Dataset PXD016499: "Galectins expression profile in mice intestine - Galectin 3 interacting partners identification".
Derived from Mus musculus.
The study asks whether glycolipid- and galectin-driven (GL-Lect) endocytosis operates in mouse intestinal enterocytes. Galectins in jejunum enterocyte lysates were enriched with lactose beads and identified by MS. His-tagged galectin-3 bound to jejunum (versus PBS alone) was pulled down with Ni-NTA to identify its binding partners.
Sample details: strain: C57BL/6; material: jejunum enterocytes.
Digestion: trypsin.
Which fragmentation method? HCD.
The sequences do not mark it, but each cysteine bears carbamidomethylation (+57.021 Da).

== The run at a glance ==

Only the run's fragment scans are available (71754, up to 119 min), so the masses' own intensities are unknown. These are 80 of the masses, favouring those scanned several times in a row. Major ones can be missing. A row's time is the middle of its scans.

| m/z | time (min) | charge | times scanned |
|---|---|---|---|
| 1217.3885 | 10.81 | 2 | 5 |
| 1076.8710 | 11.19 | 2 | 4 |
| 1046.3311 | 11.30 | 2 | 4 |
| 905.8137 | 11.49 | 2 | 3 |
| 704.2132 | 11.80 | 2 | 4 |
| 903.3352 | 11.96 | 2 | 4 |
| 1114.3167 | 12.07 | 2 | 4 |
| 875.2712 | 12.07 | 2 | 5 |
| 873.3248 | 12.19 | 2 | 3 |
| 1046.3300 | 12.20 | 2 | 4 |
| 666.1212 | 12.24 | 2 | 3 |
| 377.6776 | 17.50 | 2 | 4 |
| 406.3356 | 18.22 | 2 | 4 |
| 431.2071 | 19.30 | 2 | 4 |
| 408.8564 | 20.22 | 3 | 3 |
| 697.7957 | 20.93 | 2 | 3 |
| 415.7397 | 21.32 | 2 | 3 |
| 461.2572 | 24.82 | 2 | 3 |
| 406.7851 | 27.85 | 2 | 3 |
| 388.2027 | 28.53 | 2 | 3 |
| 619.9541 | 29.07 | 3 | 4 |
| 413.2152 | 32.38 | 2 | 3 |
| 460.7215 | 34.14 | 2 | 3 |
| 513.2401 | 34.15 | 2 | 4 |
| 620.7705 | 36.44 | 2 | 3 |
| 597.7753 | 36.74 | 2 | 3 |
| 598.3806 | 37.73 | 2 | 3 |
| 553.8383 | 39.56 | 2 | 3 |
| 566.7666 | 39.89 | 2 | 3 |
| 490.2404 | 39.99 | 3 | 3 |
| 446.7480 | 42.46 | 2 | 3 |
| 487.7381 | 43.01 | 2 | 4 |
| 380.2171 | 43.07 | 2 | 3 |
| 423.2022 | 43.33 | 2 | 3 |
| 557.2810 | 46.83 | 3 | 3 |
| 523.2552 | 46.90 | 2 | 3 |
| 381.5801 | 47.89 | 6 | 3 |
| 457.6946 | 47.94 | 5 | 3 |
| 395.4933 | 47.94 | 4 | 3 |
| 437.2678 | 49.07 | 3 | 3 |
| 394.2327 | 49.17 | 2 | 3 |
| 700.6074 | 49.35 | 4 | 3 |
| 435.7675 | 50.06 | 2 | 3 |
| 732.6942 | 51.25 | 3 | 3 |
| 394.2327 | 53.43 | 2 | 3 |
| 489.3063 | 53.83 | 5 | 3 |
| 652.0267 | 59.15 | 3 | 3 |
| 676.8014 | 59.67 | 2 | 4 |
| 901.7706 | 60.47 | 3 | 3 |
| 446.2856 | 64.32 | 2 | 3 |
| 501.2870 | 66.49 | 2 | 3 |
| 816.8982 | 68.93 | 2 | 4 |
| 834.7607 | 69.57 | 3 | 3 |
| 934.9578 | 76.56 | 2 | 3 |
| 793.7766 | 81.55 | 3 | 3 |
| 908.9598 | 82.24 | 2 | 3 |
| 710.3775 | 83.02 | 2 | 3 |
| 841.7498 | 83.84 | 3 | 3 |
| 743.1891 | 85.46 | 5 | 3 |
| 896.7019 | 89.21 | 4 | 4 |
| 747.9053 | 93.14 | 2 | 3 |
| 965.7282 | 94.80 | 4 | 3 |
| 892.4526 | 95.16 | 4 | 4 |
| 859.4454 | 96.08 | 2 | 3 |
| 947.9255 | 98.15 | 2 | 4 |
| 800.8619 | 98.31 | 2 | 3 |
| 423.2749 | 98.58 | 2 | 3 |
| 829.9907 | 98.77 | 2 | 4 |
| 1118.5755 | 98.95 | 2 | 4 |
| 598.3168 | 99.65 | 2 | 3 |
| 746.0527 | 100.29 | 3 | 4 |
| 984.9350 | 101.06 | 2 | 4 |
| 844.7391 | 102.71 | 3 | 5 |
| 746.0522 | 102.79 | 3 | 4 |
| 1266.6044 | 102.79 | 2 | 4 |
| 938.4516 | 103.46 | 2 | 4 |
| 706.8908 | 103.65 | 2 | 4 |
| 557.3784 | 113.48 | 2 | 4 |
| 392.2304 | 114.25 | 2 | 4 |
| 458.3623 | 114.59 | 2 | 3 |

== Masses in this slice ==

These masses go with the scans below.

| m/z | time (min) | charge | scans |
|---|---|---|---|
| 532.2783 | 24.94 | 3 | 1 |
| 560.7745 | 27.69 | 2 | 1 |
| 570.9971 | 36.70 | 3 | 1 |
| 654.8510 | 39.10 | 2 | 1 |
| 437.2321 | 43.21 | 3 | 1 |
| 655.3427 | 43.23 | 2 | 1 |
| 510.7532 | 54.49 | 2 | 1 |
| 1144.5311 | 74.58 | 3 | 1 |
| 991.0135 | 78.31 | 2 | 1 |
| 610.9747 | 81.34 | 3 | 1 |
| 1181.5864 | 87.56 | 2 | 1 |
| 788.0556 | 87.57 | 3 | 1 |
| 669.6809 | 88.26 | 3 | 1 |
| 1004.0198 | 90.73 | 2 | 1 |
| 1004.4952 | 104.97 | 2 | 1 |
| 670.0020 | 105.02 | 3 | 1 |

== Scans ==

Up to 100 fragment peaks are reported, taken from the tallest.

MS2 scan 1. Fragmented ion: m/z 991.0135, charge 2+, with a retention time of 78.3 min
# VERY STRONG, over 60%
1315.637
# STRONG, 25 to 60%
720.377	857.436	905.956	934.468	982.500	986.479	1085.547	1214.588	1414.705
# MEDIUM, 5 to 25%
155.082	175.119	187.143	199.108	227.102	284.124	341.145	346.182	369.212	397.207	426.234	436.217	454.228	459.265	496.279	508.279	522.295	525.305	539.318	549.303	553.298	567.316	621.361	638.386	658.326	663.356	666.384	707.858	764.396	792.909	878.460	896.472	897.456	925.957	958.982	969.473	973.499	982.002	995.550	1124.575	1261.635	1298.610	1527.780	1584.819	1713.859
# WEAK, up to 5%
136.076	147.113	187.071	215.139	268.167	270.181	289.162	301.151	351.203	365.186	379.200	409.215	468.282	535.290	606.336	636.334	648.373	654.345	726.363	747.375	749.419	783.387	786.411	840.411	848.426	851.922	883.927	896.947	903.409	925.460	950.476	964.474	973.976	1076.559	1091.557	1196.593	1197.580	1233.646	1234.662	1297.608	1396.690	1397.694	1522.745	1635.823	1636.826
Plausible peptides:
1. IGPEGLVTEVEHGGFLGNR (confidence 99%)
Fragment annotation: y1 at 175.119; y2 at 289.162; y3 at 346.182; y4 at 459.265; y5 at 606.336; y6 at 663.356; y7 at 720.377; y8 at 857.436; y9 at 986.479; y10 at 1085.547; y11 at 1214.588; y12 at 1315.637; y12²⁺ at 658.326; y13 at 1414.705; y13²⁺ at 707.858; y14 at 1527.780; y14²⁺ at 764.396; y15 at 1584.819; y15²⁺ at 792.909; y16 at 1713.859; y17²⁺ at 905.956; y18²⁺ at 934.468; b3 at 268.167; b4 at 397.207; b5 at 454.228; b6 at 567.316; b7 at 666.384; b9 at 896.472; b10 at 995.550; b11 at 1124.575; b12 at 1261.635; b15 at 1522.745; b16 at 1635.823; y8-NH3 at 840.411; y11-H2O at 1196.593; y11-NH3 at 1197.580; y12-H2O at 1297.608; y12-NH3 at 1298.610; y13-H2O at 1396.690; y13-NH3 at 1397.694; y16-H2O²⁺ at 848.426; y17-H2O²⁺ at 896.947; y17-NH3²⁺ at 897.456; y18-H2O²⁺ at 925.460; y18-NH3²⁺ at 925.957; b4-H2O at 379.200; b5-H2O at 436.217; b6-H2O at 549.303; b7-H2O at 648.373; b8-H2O at 749.419; b9-H2O at 878.460; a4 at 369.212; a5 at 426.234; a6 at 539.318; a7 at 638.386; a12 at 1233.646; parent-H2O²⁺ at 982.002; parent-NH3²⁺ at 982.500; GP internal at 155.082; EG internal at 187.071; PE-CO internal at 199.108; PE internal at 227.102; GLV internal at 270.181; GPE internal at 284.124; GPEG internal at 341.145; PEGLV internal at 496.279; b16 iso1 at 1636.826

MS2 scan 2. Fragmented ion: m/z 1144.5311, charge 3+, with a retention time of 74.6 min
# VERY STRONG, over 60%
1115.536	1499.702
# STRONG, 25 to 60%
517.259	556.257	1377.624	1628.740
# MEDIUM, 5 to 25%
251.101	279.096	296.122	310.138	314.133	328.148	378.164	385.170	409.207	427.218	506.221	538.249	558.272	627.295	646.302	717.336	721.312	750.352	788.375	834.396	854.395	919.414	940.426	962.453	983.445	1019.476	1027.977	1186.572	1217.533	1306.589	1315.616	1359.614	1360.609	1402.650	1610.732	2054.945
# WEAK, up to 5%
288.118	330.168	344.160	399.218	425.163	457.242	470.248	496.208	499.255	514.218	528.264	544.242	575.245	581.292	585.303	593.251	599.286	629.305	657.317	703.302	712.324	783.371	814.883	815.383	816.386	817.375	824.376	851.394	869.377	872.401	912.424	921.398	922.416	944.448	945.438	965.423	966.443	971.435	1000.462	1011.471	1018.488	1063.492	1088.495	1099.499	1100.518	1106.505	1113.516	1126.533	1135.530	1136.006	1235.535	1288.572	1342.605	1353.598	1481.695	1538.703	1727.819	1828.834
Plausible peptides:
1. DYVQSQLQGSEAAPETVEPSEAPVMAAEPTGDK (confidence 99%)
Fragment annotation: y5 at 517.259; y6 at 646.302; y7 at 717.336; y8 at 788.375; y9 at 919.414; y10 at 1018.488; y11 at 1115.536; y11²⁺ at 558.272; y12 at 1186.572; y13 at 1315.616; y14 at 1402.650; y15 at 1499.702; y15²⁺ at 750.352; y16 at 1628.740; y17 at 1727.819; y20 at 2054.945; y20²⁺ at 1027.977; y21²⁺ at 1063.492; b2 at 279.096; b3 at 378.164; b4 at 506.221; b5 at 593.251; b6 at 721.312; b7 at 834.396; b8 at 962.453; b9 at 1019.476; b10 at 1106.505; b12 at 1306.589; b13 at 1377.624; y10-H2O at 1000.462; y15-H2O at 1481.695; y16-H2O at 1610.732; b5-H2O at 575.245; b6-H2O at 703.302; b7-H2O at 816.386; b7-NH3 at 817.375; b8-H2O at 944.448; b10-H2O at 1088.495; b11-H2O at 1217.533; b12-H2O at 1288.572; b13-H2O at 1359.614; b13-NH3 at 1360.609; a2 at 251.101; SEA internal at 288.118; EPS-H2O internal at 296.122; PET-H2O internal at 310.138; EPS internal at 314.133; PET internal at 328.148; PSEA internal at 385.170; PETV internal at 427.218; PETVE internal at 556.257; PSEAPV internal at 581.292; PVMAAE internal at 599.286

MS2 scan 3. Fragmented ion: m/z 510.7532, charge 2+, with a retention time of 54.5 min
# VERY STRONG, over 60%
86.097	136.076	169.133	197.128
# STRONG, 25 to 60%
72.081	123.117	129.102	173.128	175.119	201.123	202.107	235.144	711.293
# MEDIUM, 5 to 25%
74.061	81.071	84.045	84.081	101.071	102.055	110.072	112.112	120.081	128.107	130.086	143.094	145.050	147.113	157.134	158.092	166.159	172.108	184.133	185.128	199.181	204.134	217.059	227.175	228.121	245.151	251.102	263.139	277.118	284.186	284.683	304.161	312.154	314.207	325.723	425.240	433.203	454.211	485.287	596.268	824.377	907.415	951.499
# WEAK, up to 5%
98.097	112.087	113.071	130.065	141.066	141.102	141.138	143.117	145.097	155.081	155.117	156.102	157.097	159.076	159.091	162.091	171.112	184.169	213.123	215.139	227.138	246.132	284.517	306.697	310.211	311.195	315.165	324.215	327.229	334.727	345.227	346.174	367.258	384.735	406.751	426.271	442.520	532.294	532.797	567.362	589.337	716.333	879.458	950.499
Plausible peptides: no peptide assigned

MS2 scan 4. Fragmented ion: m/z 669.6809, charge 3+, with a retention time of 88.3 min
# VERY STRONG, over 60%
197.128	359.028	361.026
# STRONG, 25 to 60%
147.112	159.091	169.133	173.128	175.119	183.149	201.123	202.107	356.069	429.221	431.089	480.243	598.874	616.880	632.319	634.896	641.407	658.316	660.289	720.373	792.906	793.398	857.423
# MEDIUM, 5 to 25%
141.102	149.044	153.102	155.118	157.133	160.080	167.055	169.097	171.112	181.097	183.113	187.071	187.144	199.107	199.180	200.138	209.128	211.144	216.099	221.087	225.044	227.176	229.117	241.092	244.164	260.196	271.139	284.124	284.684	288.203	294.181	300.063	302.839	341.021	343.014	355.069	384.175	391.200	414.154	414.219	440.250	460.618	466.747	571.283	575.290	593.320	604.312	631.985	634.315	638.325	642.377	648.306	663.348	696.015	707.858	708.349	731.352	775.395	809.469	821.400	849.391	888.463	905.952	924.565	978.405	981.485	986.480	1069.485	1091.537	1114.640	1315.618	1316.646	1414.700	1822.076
Relative to scan 1, this peptide measures about 26.01 Da heavier. The peaks in common include that scan's y8, y9, y12, y12²⁺, y13, y13²⁺, y15²⁺ and y17²⁺. Moved by the same mass: that scan's b3 to 294.181, b5 to 480.243, b6 to 593.320.
Plausible peptides:
1. [Delta:H(2)C(2)]-IGPEGLVTEVEHGGFLGNR (confidence 85%)
Fragment annotation: y1 at 175.119; y6 at 663.348; y7 at 720.373; y8 at 857.423; y8²⁺ at 429.221; y9 at 986.480; y12 at 1315.618; y12²⁺ at 658.316; y13 at 1414.700; y13²⁺ at 707.858; y15²⁺ at 792.906; y17²⁺ at 905.952; b2 at 197.128; b3 at 294.181; b5 at 480.243; b6 at 593.320; a2 at 169.133; GPE internal at 284.124

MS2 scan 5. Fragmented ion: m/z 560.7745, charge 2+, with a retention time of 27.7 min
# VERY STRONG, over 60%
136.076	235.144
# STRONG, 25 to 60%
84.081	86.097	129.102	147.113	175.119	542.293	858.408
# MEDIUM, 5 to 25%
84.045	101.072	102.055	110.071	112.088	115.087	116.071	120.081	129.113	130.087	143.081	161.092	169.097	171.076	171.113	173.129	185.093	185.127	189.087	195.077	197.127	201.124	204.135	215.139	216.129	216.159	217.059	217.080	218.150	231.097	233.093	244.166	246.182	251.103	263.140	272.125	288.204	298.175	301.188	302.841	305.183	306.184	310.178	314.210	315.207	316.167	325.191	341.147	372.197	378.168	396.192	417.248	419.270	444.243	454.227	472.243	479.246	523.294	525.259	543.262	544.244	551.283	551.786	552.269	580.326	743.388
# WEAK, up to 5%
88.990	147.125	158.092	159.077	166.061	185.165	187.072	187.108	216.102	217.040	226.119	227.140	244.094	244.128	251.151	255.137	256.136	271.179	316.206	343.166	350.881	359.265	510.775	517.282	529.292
Plausible peptides:
1. YVDYGGYKR (confidence 99%)
Fragment annotation: y1 at 175.119; y5 at 580.326; y6 at 743.388; y6²⁺ at 372.197; y7 at 858.408; y8²⁺ at 479.246; b2 at 263.140; b3 at 378.168; y1-NH3 at 158.092; a2 at 235.144; parent-NH3²⁺ at 552.269; imm(K-NH3) at 84.081; imm(R-NH3) at 112.088; imm(R) at 129.113; imm(Y) at 136.076

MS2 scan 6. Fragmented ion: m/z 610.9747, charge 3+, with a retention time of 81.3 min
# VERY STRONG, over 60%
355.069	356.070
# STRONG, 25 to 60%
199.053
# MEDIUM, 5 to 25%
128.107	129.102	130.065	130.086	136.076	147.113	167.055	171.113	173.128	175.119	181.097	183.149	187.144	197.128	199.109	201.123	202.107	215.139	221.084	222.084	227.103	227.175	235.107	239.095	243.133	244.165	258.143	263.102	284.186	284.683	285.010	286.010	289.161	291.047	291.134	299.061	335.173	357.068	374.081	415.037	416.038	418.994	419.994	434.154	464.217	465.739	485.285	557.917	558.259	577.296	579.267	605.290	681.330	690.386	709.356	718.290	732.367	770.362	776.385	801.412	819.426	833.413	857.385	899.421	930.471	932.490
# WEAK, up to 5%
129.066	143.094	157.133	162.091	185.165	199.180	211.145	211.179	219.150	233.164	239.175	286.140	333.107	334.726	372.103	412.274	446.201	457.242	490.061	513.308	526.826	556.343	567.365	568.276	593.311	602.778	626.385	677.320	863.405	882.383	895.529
Plausible peptides:
1. [Delta:H(2)C(2)]-DGKTLNDELEIIEGMK (confidence 35%)
Fragment annotation: y1 at 147.113; y3 at 335.173; y4 at 464.217; y5 at 577.296; y6 at 690.386; y7 at 819.426; b7 at 770.362; b8 at 899.421; y1-H2O at 129.102; y1-NH3 at 130.086; y4-H2O at 446.201; y7-H2O at 801.412; b8-NH3 at 882.383; parent-NH3³⁺ at 605.290

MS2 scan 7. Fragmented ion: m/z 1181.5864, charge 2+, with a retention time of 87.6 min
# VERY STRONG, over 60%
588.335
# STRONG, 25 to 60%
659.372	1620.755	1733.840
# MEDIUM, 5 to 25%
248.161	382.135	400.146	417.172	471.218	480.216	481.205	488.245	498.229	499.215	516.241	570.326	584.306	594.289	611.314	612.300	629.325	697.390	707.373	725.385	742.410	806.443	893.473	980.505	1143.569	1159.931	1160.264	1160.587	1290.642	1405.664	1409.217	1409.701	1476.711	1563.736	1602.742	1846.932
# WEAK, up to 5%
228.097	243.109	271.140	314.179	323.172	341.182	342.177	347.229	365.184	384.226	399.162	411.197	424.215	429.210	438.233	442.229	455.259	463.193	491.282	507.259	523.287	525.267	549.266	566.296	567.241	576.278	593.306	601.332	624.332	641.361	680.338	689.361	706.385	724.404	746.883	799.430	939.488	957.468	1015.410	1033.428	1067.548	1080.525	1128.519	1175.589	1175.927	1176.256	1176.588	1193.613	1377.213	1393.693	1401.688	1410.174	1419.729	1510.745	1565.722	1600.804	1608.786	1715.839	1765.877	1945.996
Plausible peptides:
1. SSAGNVLLGSADFYSSFAPGSVTK (confidence 99%)
Fragment annotation: y2 at 248.161; y3 at 347.229; y5 at 491.282; y6 at 588.335; y7 at 659.372; y8 at 806.443; y9 at 893.473; y10 at 980.505; y11 at 1143.569; y12 at 1290.642; y13 at 1405.664; y14 at 1476.711; y15 at 1563.736; y16 at 1620.755; y17 at 1733.840; y18 at 1846.932; y19 at 1945.996; b5 at 417.172; b6 at 516.241; b7 at 629.325; b8 at 742.410; b9 at 799.430; y6-H2O at 570.326; y7-H2O at 641.361; y16-H2O at 1602.742; y17-H2O at 1715.839; b3-H2O at 228.097; b5-H2O at 399.162; b5-NH3 at 400.146; b6-H2O at 498.229; b6-NH3 at 499.215; b7-H2O at 611.314; b7-NH3 at 612.300; b8-H2O at 724.404; b8-NH3 at 725.385; b11-H2O at 939.488; a6 at 488.245; a7 at 601.332; AGN internal at 243.109; GNV internal at 271.140; PGSV internal at 341.182; AGNV internal at 342.177; GNVL internal at 384.226; PGSVT internal at 442.229

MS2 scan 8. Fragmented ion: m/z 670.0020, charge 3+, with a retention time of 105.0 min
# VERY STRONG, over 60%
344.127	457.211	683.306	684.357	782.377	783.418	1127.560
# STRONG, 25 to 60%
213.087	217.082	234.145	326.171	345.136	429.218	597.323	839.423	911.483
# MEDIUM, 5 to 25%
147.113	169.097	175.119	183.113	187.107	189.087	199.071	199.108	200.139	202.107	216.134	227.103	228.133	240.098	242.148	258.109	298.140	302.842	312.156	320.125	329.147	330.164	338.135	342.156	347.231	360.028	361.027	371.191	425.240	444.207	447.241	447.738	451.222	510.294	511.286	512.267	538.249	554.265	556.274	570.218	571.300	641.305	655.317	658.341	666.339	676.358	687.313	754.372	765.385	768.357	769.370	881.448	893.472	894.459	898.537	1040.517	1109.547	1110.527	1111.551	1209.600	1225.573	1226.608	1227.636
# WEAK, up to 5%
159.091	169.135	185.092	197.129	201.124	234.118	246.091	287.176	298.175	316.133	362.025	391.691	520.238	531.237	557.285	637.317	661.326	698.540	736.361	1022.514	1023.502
Plausible peptides:
1. PDMIPEVVSEQVSSYLSK (confidence 99%)
Fragment annotation: y1 at 147.113; y2 at 234.145; y3 at 347.231; y4 at 510.294; y5 at 597.323; y6 at 684.357; y7 at 783.418; y8 at 911.483; y9 at 1040.517; y10 at 1127.560; b2 at 213.087; b3 at 344.127; b4 at 457.211; b5 at 554.265; b6 at 683.306; b7 at 782.377; b8 at 881.448; b11 at 1225.573; y2-H2O at 216.134; y6-H2O at 666.339; y8-H2O at 893.472; y8-NH3 at 894.459; y8-H2O²⁺ at 447.241; y9-H2O at 1022.514; y9-NH3 at 1023.502; y10-H2O at 1109.547; y10-NH3 at 1110.527; y11-NH3 at 1209.600; a2 at 185.092; a3 at 316.133; a4 at 429.218; a6 at 655.317; VS-H2O internal at 169.097; LS-H2O internal at 183.113; VS internal at 187.107; SE-CO internal at 189.087; SE-H2O internal at 199.071; PE-CO internal at 199.108; QV-CO internal at 200.139; LS internal at 201.124; SE internal at 217.082; PE internal at 227.103; QV internal at 228.133; EQ-H2O internal at 240.098; EQ internal at 258.109; SSY-H2O internal at 320.125; PEV internal at 326.171; SSY internal at 338.135; PEVV internal at 425.240; VSEQ internal at 444.207; SSYL internal at 451.222; y8-H2O²⁺ iso1 at 447.738

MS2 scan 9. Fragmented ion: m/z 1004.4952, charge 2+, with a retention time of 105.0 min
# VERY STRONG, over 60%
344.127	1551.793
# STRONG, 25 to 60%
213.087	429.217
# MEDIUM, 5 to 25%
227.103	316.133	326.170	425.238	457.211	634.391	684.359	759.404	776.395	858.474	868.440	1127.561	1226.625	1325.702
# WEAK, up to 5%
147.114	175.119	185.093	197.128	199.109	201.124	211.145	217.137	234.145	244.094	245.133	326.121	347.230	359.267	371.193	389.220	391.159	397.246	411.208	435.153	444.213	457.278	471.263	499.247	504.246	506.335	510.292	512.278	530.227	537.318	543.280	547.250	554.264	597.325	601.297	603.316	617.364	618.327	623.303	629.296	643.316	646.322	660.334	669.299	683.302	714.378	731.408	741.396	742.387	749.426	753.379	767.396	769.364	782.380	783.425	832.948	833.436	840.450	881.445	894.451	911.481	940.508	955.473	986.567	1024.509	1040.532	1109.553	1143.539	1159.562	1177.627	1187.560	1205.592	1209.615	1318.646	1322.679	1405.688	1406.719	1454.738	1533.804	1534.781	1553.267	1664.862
Same neutral mass as scan 8, at another charge and at about the same time. The peaks in common include that scan's y3, y4, y5, y6, y7, y8, y9 and y10.
Plausible peptides:
1. PDMIPEVVSEQVSSYLSK (confidence 90%)
Fragment annotation: y1 at 147.114; y2 at 234.145; y3 at 347.230; y4 at 510.292; y5 at 597.325; y6 at 684.359; y7 at 783.425; y8 at 911.481; y9 at 1040.532; y10 at 1127.561; y11 at 1226.625; y12 at 1325.702; y13 at 1454.738; y14 at 1551.793; y14²⁺ at 776.395; y15 at 1664.862; y15²⁺ at 832.948; b2 at 213.087; b3 at 344.127; b4 at 457.211; b5 at 554.264; b6 at 683.302; b7 at 782.380; b8 at 881.445; y8-NH3 at 894.451; y10-H2O at 1109.553; y11-NH3 at 1209.615; y14-H2O at 1533.804; y14-NH3 at 1534.781; y14-H2O²⁺ at 767.396; b3-H2O at 326.121; a2 at 185.093; a3 at 316.133; a4 at 429.217; PE-CO internal at 199.109; LS internal at 201.124; IP internal at 211.145; MI-CO internal at 217.137; PE internal at 227.103; MI internal at 245.133; PEV internal at 326.170; PEVV internal at 425.238; VSEQ internal at 444.213

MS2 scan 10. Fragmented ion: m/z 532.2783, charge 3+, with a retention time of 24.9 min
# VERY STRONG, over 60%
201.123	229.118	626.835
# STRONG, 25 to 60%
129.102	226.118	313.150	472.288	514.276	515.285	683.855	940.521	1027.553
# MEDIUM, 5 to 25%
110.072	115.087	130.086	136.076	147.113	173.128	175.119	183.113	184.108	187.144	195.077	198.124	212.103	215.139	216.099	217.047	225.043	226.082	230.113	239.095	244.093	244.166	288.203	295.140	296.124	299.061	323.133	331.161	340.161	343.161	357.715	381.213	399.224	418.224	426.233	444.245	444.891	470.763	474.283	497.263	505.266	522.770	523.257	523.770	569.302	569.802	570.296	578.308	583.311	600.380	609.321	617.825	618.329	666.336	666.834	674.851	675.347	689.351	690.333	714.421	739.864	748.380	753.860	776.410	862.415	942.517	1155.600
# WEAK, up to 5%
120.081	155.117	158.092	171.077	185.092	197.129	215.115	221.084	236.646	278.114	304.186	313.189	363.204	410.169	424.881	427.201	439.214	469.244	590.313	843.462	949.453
Plausible peptides:
1. VENPQSPENKPLRS (confidence 99%)
Fragment annotation: y4 at 472.288; y4²⁺ at 236.646; y5 at 600.380; y6 at 714.421; y6²⁺ at 357.715; y7 at 843.462; y8 at 940.521; y8²⁺ at 470.763; y9 at 1027.553; y9²⁺ at 514.276; y10 at 1155.600; y10²⁺ at 578.308; y11²⁺ at 626.835; y11³⁺ at 418.224; y12²⁺ at 683.855; y13²⁺ at 748.380; b2 at 229.118; b3 at 343.161; y9-H2O²⁺ at 505.266; y10-H2O²⁺ at 569.302; y10-NH3²⁺ at 569.802; y11-H2O²⁺ at 617.825; y11-NH3²⁺ at 618.329; y12-H2O²⁺ at 674.851; y12-NH3²⁺ at 675.347; y13-NH3²⁺ at 739.864; a2 at 201.123; NP-CO internal at 184.108; SP internal at 185.092; PQ-CO internal at 198.124; NP internal at 212.103; QS internal at 216.099; EN-H2O internal at 226.082; PQ internal at 226.118; EN internal at 244.093; PQS-H2O internal at 295.140; PQS internal at 313.150; NPQ internal at 340.161

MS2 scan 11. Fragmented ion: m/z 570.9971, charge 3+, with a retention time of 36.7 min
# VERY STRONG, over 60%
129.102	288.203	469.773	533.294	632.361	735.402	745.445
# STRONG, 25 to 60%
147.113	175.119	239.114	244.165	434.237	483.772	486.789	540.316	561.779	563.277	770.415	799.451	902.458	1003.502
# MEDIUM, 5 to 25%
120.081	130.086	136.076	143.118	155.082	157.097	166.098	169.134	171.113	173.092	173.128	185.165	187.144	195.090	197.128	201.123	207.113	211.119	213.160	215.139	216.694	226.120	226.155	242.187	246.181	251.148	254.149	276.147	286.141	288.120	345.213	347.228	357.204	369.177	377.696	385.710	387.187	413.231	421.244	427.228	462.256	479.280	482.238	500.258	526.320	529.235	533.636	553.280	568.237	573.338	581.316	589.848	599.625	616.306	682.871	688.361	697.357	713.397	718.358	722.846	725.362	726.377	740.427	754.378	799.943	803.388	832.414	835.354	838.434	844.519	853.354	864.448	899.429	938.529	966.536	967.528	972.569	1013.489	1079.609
Plausible peptides:
1. LKGREEGPVLVADTVK (confidence 99%)
Fragment annotation: y1 at 147.113; y2 at 246.181; y3 at 347.228; y4 at 462.256; y5 at 533.294; y6 at 632.361; y7 at 745.445; y8 at 844.519; y14²⁺ at 735.402; y15²⁺ at 799.451; b2 at 242.187; b6 at 713.397; b6²⁺ at 357.204; b7 at 770.415; b7²⁺ at 385.710; b8²⁺ at 434.237; b9 at 966.536; b9²⁺ at 483.772; b10²⁺ at 540.316; b11²⁺ at 589.848; y1-H2O at 129.102; y1-NH3 at 130.086; GPV internal at 254.149; VAD internal at 286.141; ADT internal at 288.120; VADT internal at 387.187
Likely co-fragmented peptide: HTVDDGLDIR [z=2] - y1 at 175.119; b2 at 239.114; y2 at 288.203; b5 at 568.237; y5 at 573.338; y6 at 688.361; y7 at 803.388; y8 at 902.458; y9 at 1003.502

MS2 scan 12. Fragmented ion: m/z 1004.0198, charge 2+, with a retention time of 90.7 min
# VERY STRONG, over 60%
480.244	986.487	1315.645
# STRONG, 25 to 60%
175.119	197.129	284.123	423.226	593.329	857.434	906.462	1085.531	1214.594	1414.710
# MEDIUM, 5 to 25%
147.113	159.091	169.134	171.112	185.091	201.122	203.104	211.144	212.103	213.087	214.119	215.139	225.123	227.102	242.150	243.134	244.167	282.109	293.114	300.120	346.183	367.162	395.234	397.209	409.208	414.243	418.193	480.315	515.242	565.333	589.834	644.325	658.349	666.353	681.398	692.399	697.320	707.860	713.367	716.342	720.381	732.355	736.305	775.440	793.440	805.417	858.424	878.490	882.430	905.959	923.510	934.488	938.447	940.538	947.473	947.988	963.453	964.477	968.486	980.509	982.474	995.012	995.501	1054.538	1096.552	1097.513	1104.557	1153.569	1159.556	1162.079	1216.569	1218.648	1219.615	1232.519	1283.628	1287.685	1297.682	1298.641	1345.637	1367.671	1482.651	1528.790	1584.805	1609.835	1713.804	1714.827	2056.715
Same neutral mass as scan 4, at another charge, but 2 min later. The peaks in common include that scan's y1, y7, y8, y9, y12, y13, y13²⁺ and y17²⁺.
Plausible peptides:
1. [Delta:H(2)C(2)]-IGPEGLVTEVEHGGFLGNR (confidence 85%)
Fragment annotation: y1 at 175.119; y3 at 346.183; y7 at 720.381; y8 at 857.434; y9 at 986.487; y10 at 1085.531; y11 at 1214.594; y12 at 1315.645; y13 at 1414.710; y13²⁺ at 707.860; y15 at 1584.805; y17²⁺ at 905.959; b2 at 197.129; b4 at 423.226; b5 at 480.244; b6 at 593.329; b7 at 692.399; b8 at 793.440; b12²⁺ at 644.325; y9-H2O at 968.486; b8-H2O at 775.440; a2 at 169.134; a6 at 565.333; parent-H2O²⁺ at 995.012; parent-NH3²⁺ at 995.501; GL internal at 171.112; VT internal at 201.122; PE internal at 227.102; GPE internal at 284.123; PEGL internal at 397.209; y17²⁺ iso1 at 906.462

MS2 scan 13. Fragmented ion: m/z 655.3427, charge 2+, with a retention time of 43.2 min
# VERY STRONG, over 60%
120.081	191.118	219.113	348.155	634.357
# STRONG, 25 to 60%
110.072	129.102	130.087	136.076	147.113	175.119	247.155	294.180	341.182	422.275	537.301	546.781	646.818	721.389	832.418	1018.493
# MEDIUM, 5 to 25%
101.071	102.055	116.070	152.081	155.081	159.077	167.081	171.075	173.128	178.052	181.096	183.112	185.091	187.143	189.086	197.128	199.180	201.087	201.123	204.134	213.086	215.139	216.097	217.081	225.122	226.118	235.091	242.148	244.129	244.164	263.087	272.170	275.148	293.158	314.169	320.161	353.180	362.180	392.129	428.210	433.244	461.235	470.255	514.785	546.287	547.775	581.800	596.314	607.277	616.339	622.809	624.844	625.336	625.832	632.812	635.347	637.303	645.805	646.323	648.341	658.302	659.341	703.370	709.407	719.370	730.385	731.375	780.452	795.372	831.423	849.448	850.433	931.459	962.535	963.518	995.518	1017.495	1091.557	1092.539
Plausible peptides:
1. FAELQSPN[Deamidated]KFK (confidence 98%)
Fragment annotation: y1 at 147.113; y2 at 294.180; y3 at 422.275; y4 at 537.301; y5 at 634.357; y6 at 721.389; y7 at 849.448; y8 at 962.535; y9 at 1091.557; y9²⁺ at 546.287; y10²⁺ at 581.800; b2 at 219.113; b3 at 348.155; b4 at 461.235; y1-H2O at 129.102; y1-NH3 at 130.087; y6-H2O at 703.370; y7-H2O at 831.423; y7-NH3 at 832.418; a2 at 191.118; a3 at 320.161; a4 at 433.244; parent-NH3²⁺ at 646.818; AEL internal at 314.169; PN[Deamidated]K internal at 341.182; SPN[Deamidated]K internal at 428.210; imm(Q) at 101.071; imm(E) at 102.055; imm(F) at 120.081

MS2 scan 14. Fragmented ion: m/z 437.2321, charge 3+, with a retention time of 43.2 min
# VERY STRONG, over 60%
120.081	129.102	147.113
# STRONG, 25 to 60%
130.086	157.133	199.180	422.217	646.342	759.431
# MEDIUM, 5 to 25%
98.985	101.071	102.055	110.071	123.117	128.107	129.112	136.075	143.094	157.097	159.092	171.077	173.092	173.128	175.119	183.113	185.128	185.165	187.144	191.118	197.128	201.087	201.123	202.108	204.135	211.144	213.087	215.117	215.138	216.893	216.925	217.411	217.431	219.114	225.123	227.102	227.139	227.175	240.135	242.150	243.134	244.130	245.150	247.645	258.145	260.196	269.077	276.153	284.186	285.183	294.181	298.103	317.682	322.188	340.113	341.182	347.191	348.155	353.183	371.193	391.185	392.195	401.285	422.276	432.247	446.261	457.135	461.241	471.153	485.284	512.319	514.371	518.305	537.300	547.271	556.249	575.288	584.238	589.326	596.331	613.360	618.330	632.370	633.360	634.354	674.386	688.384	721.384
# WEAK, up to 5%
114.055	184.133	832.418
The same neutral mass as scan 13, at another charge and at about the same time. The peaks in common include scan 13's b3, b4, y1, y2, y3, y4, y5 and y6.
Plausible peptides:
1. FAELQSPN[Deamidated]KFK (confidence 98%)
Fragment annotation: y1 at 147.113; y2 at 294.181; y3 at 422.276; y4 at 537.300; y5 at 634.354; y5²⁺ at 317.682; y6 at 721.384; b2 at 219.114; b3 at 348.155; b4 at 461.241; y1-H2O at 129.102; y1-NH3 at 130.086; y7-NH3 at 832.418; a2 at 191.118; PN[Deamidated]K internal at 341.182; ELQ-H2O internal at 353.183; ELQ internal at 371.193; imm(Q) at 101.071; imm(E) at 102.055; imm(F) at 120.081

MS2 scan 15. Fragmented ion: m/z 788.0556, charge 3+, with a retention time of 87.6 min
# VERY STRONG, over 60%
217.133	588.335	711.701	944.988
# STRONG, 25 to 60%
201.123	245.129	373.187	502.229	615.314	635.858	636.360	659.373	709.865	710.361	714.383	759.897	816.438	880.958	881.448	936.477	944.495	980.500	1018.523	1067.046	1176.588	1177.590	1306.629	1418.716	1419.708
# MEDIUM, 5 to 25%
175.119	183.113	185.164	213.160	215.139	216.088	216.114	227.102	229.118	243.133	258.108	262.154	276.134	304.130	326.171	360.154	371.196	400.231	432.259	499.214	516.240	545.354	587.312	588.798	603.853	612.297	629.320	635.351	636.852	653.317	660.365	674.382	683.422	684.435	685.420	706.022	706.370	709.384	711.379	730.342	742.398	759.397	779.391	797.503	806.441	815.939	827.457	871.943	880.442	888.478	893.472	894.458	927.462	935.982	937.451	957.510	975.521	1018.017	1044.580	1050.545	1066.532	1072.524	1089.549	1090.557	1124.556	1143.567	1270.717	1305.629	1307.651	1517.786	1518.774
Same neutral mass as scan 7, at another charge and at about the same time. Shared peaks include scan 7's b6, b7, y6, y7, y8, y9, y10 and y11.
Plausible peptides:
1. SSAGNVLLGSADFYSSFAPGSVTK (confidence 90%)
Fragment annotation: y6 at 588.335; y7 at 659.373; y8 at 806.441; y9 at 893.472; y10 at 980.500; y11 at 1143.567; b6 at 516.240; b7 at 629.320; b11 at 957.510; b12 at 1072.524; y14-NH3²⁺ at 730.342; b6-NH3 at 499.214; b7-NH3 at 612.297
Likely co-fragmented peptide: LDPFQELVLESNSVDELREK [z=3] - b2 at 229.118; b3 at 326.171; y3 at 432.259; y5 at 674.382; y7 at 888.478; y9 at 1089.549; y10 at 1176.588; y11 at 1305.629; y12 at 1418.716; y13 at 1517.786

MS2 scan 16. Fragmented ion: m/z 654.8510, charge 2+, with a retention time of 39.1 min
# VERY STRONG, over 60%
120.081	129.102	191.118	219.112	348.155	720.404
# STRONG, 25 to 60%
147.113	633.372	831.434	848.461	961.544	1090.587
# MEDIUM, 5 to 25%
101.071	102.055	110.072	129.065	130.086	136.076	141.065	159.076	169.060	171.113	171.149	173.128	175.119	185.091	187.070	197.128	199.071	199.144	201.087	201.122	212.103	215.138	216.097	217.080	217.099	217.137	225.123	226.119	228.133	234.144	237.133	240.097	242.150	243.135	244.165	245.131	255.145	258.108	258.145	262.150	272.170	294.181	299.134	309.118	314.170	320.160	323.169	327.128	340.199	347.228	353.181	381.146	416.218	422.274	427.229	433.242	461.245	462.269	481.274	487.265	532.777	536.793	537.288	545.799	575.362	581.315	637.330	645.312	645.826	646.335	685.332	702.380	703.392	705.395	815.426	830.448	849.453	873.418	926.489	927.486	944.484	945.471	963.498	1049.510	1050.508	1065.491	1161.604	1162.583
Relative to scan 13, this peptide measures about 0.98 Da lighter. Shared peaks include scan 13's b2, b3, y1, y2 and y3. Moved by the same mass: that scan's y5 to 633.372, y6 to 720.404, y7 to 848.461, y8 to 961.544, y9 to 1090.587.
Plausible peptides:
1. FAELQSPNKFK (confidence 99%)
Fragment annotation: y1 at 147.113; y2 at 294.181; y3 at 422.274; y5 at 633.372; y6 at 720.404; y7 at 848.461; y8 at 961.544; y8²⁺ at 481.274; y9 at 1090.587; y9²⁺ at 545.799; y10²⁺ at 581.315; b2 at 219.112; b3 at 348.155; b10 at 1162.583; y1-H2O at 129.102; y1-NH3 at 130.086; y7-H2O at 830.448; y7-NH3 at 831.434; y7-NH3²⁺ at 416.218; y9-H2O²⁺ at 536.793; y9-NH3²⁺ at 537.288; a2 at 191.118; a3 at 320.160; parent-NH3²⁺ at 646.335; SP internal at 185.091; AE internal at 201.087; PN internal at 212.103; EL-CO internal at 215.138; QS internal at 216.097; EL-H2O internal at 225.123; LQ internal at 242.150; EL internal at 243.135; SPN internal at 299.134; AEL internal at 314.170; PNK internal at 340.199; SPNK internal at 427.229; PNKF internal at 487.265; imm(Q) at 101.071; imm(E) at 102.055; imm(F) at 120.081

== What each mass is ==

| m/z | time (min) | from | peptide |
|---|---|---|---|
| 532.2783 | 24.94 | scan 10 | VENPQSPENKPLRS |
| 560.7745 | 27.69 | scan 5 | YVDYGGYKR |
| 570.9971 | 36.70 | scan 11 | LKGREEGPVLVADTVK |
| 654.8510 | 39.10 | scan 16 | FAELQSPNKFK |
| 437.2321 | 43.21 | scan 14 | FAELQSPN[Deamidated]KFK |
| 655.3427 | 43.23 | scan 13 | FAELQSPN[Deamidated]KFK |
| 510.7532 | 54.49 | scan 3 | unknown |
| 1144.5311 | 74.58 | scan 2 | DYVQSQLQGSEAAPETVEPSEAPVMAAEPTGDK |
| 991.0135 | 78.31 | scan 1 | IGPEGLVTEVEHGGFLGNR |
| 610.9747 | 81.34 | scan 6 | [Delta:H(2)C(2)]-DGKTLNDELEIIEGMK (only a guess) |
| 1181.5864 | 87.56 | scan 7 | SSAGNVLLGSADFYSSFAPGSVTK |
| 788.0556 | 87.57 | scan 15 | SSAGNVLLGSADFYSSFAPGSVTK |
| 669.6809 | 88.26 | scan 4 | [Delta:H(2)C(2)]-IGPEGLVTEVEHGGFLGNR |
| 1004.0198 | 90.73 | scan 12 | [Delta:H(2)C(2)]-IGPEGLVTEVEHGGFLGNR |
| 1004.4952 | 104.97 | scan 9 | PDMIPEVVSEQVSSYLSK |
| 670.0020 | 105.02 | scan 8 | PDMIPEVVSEQVSSYLSK |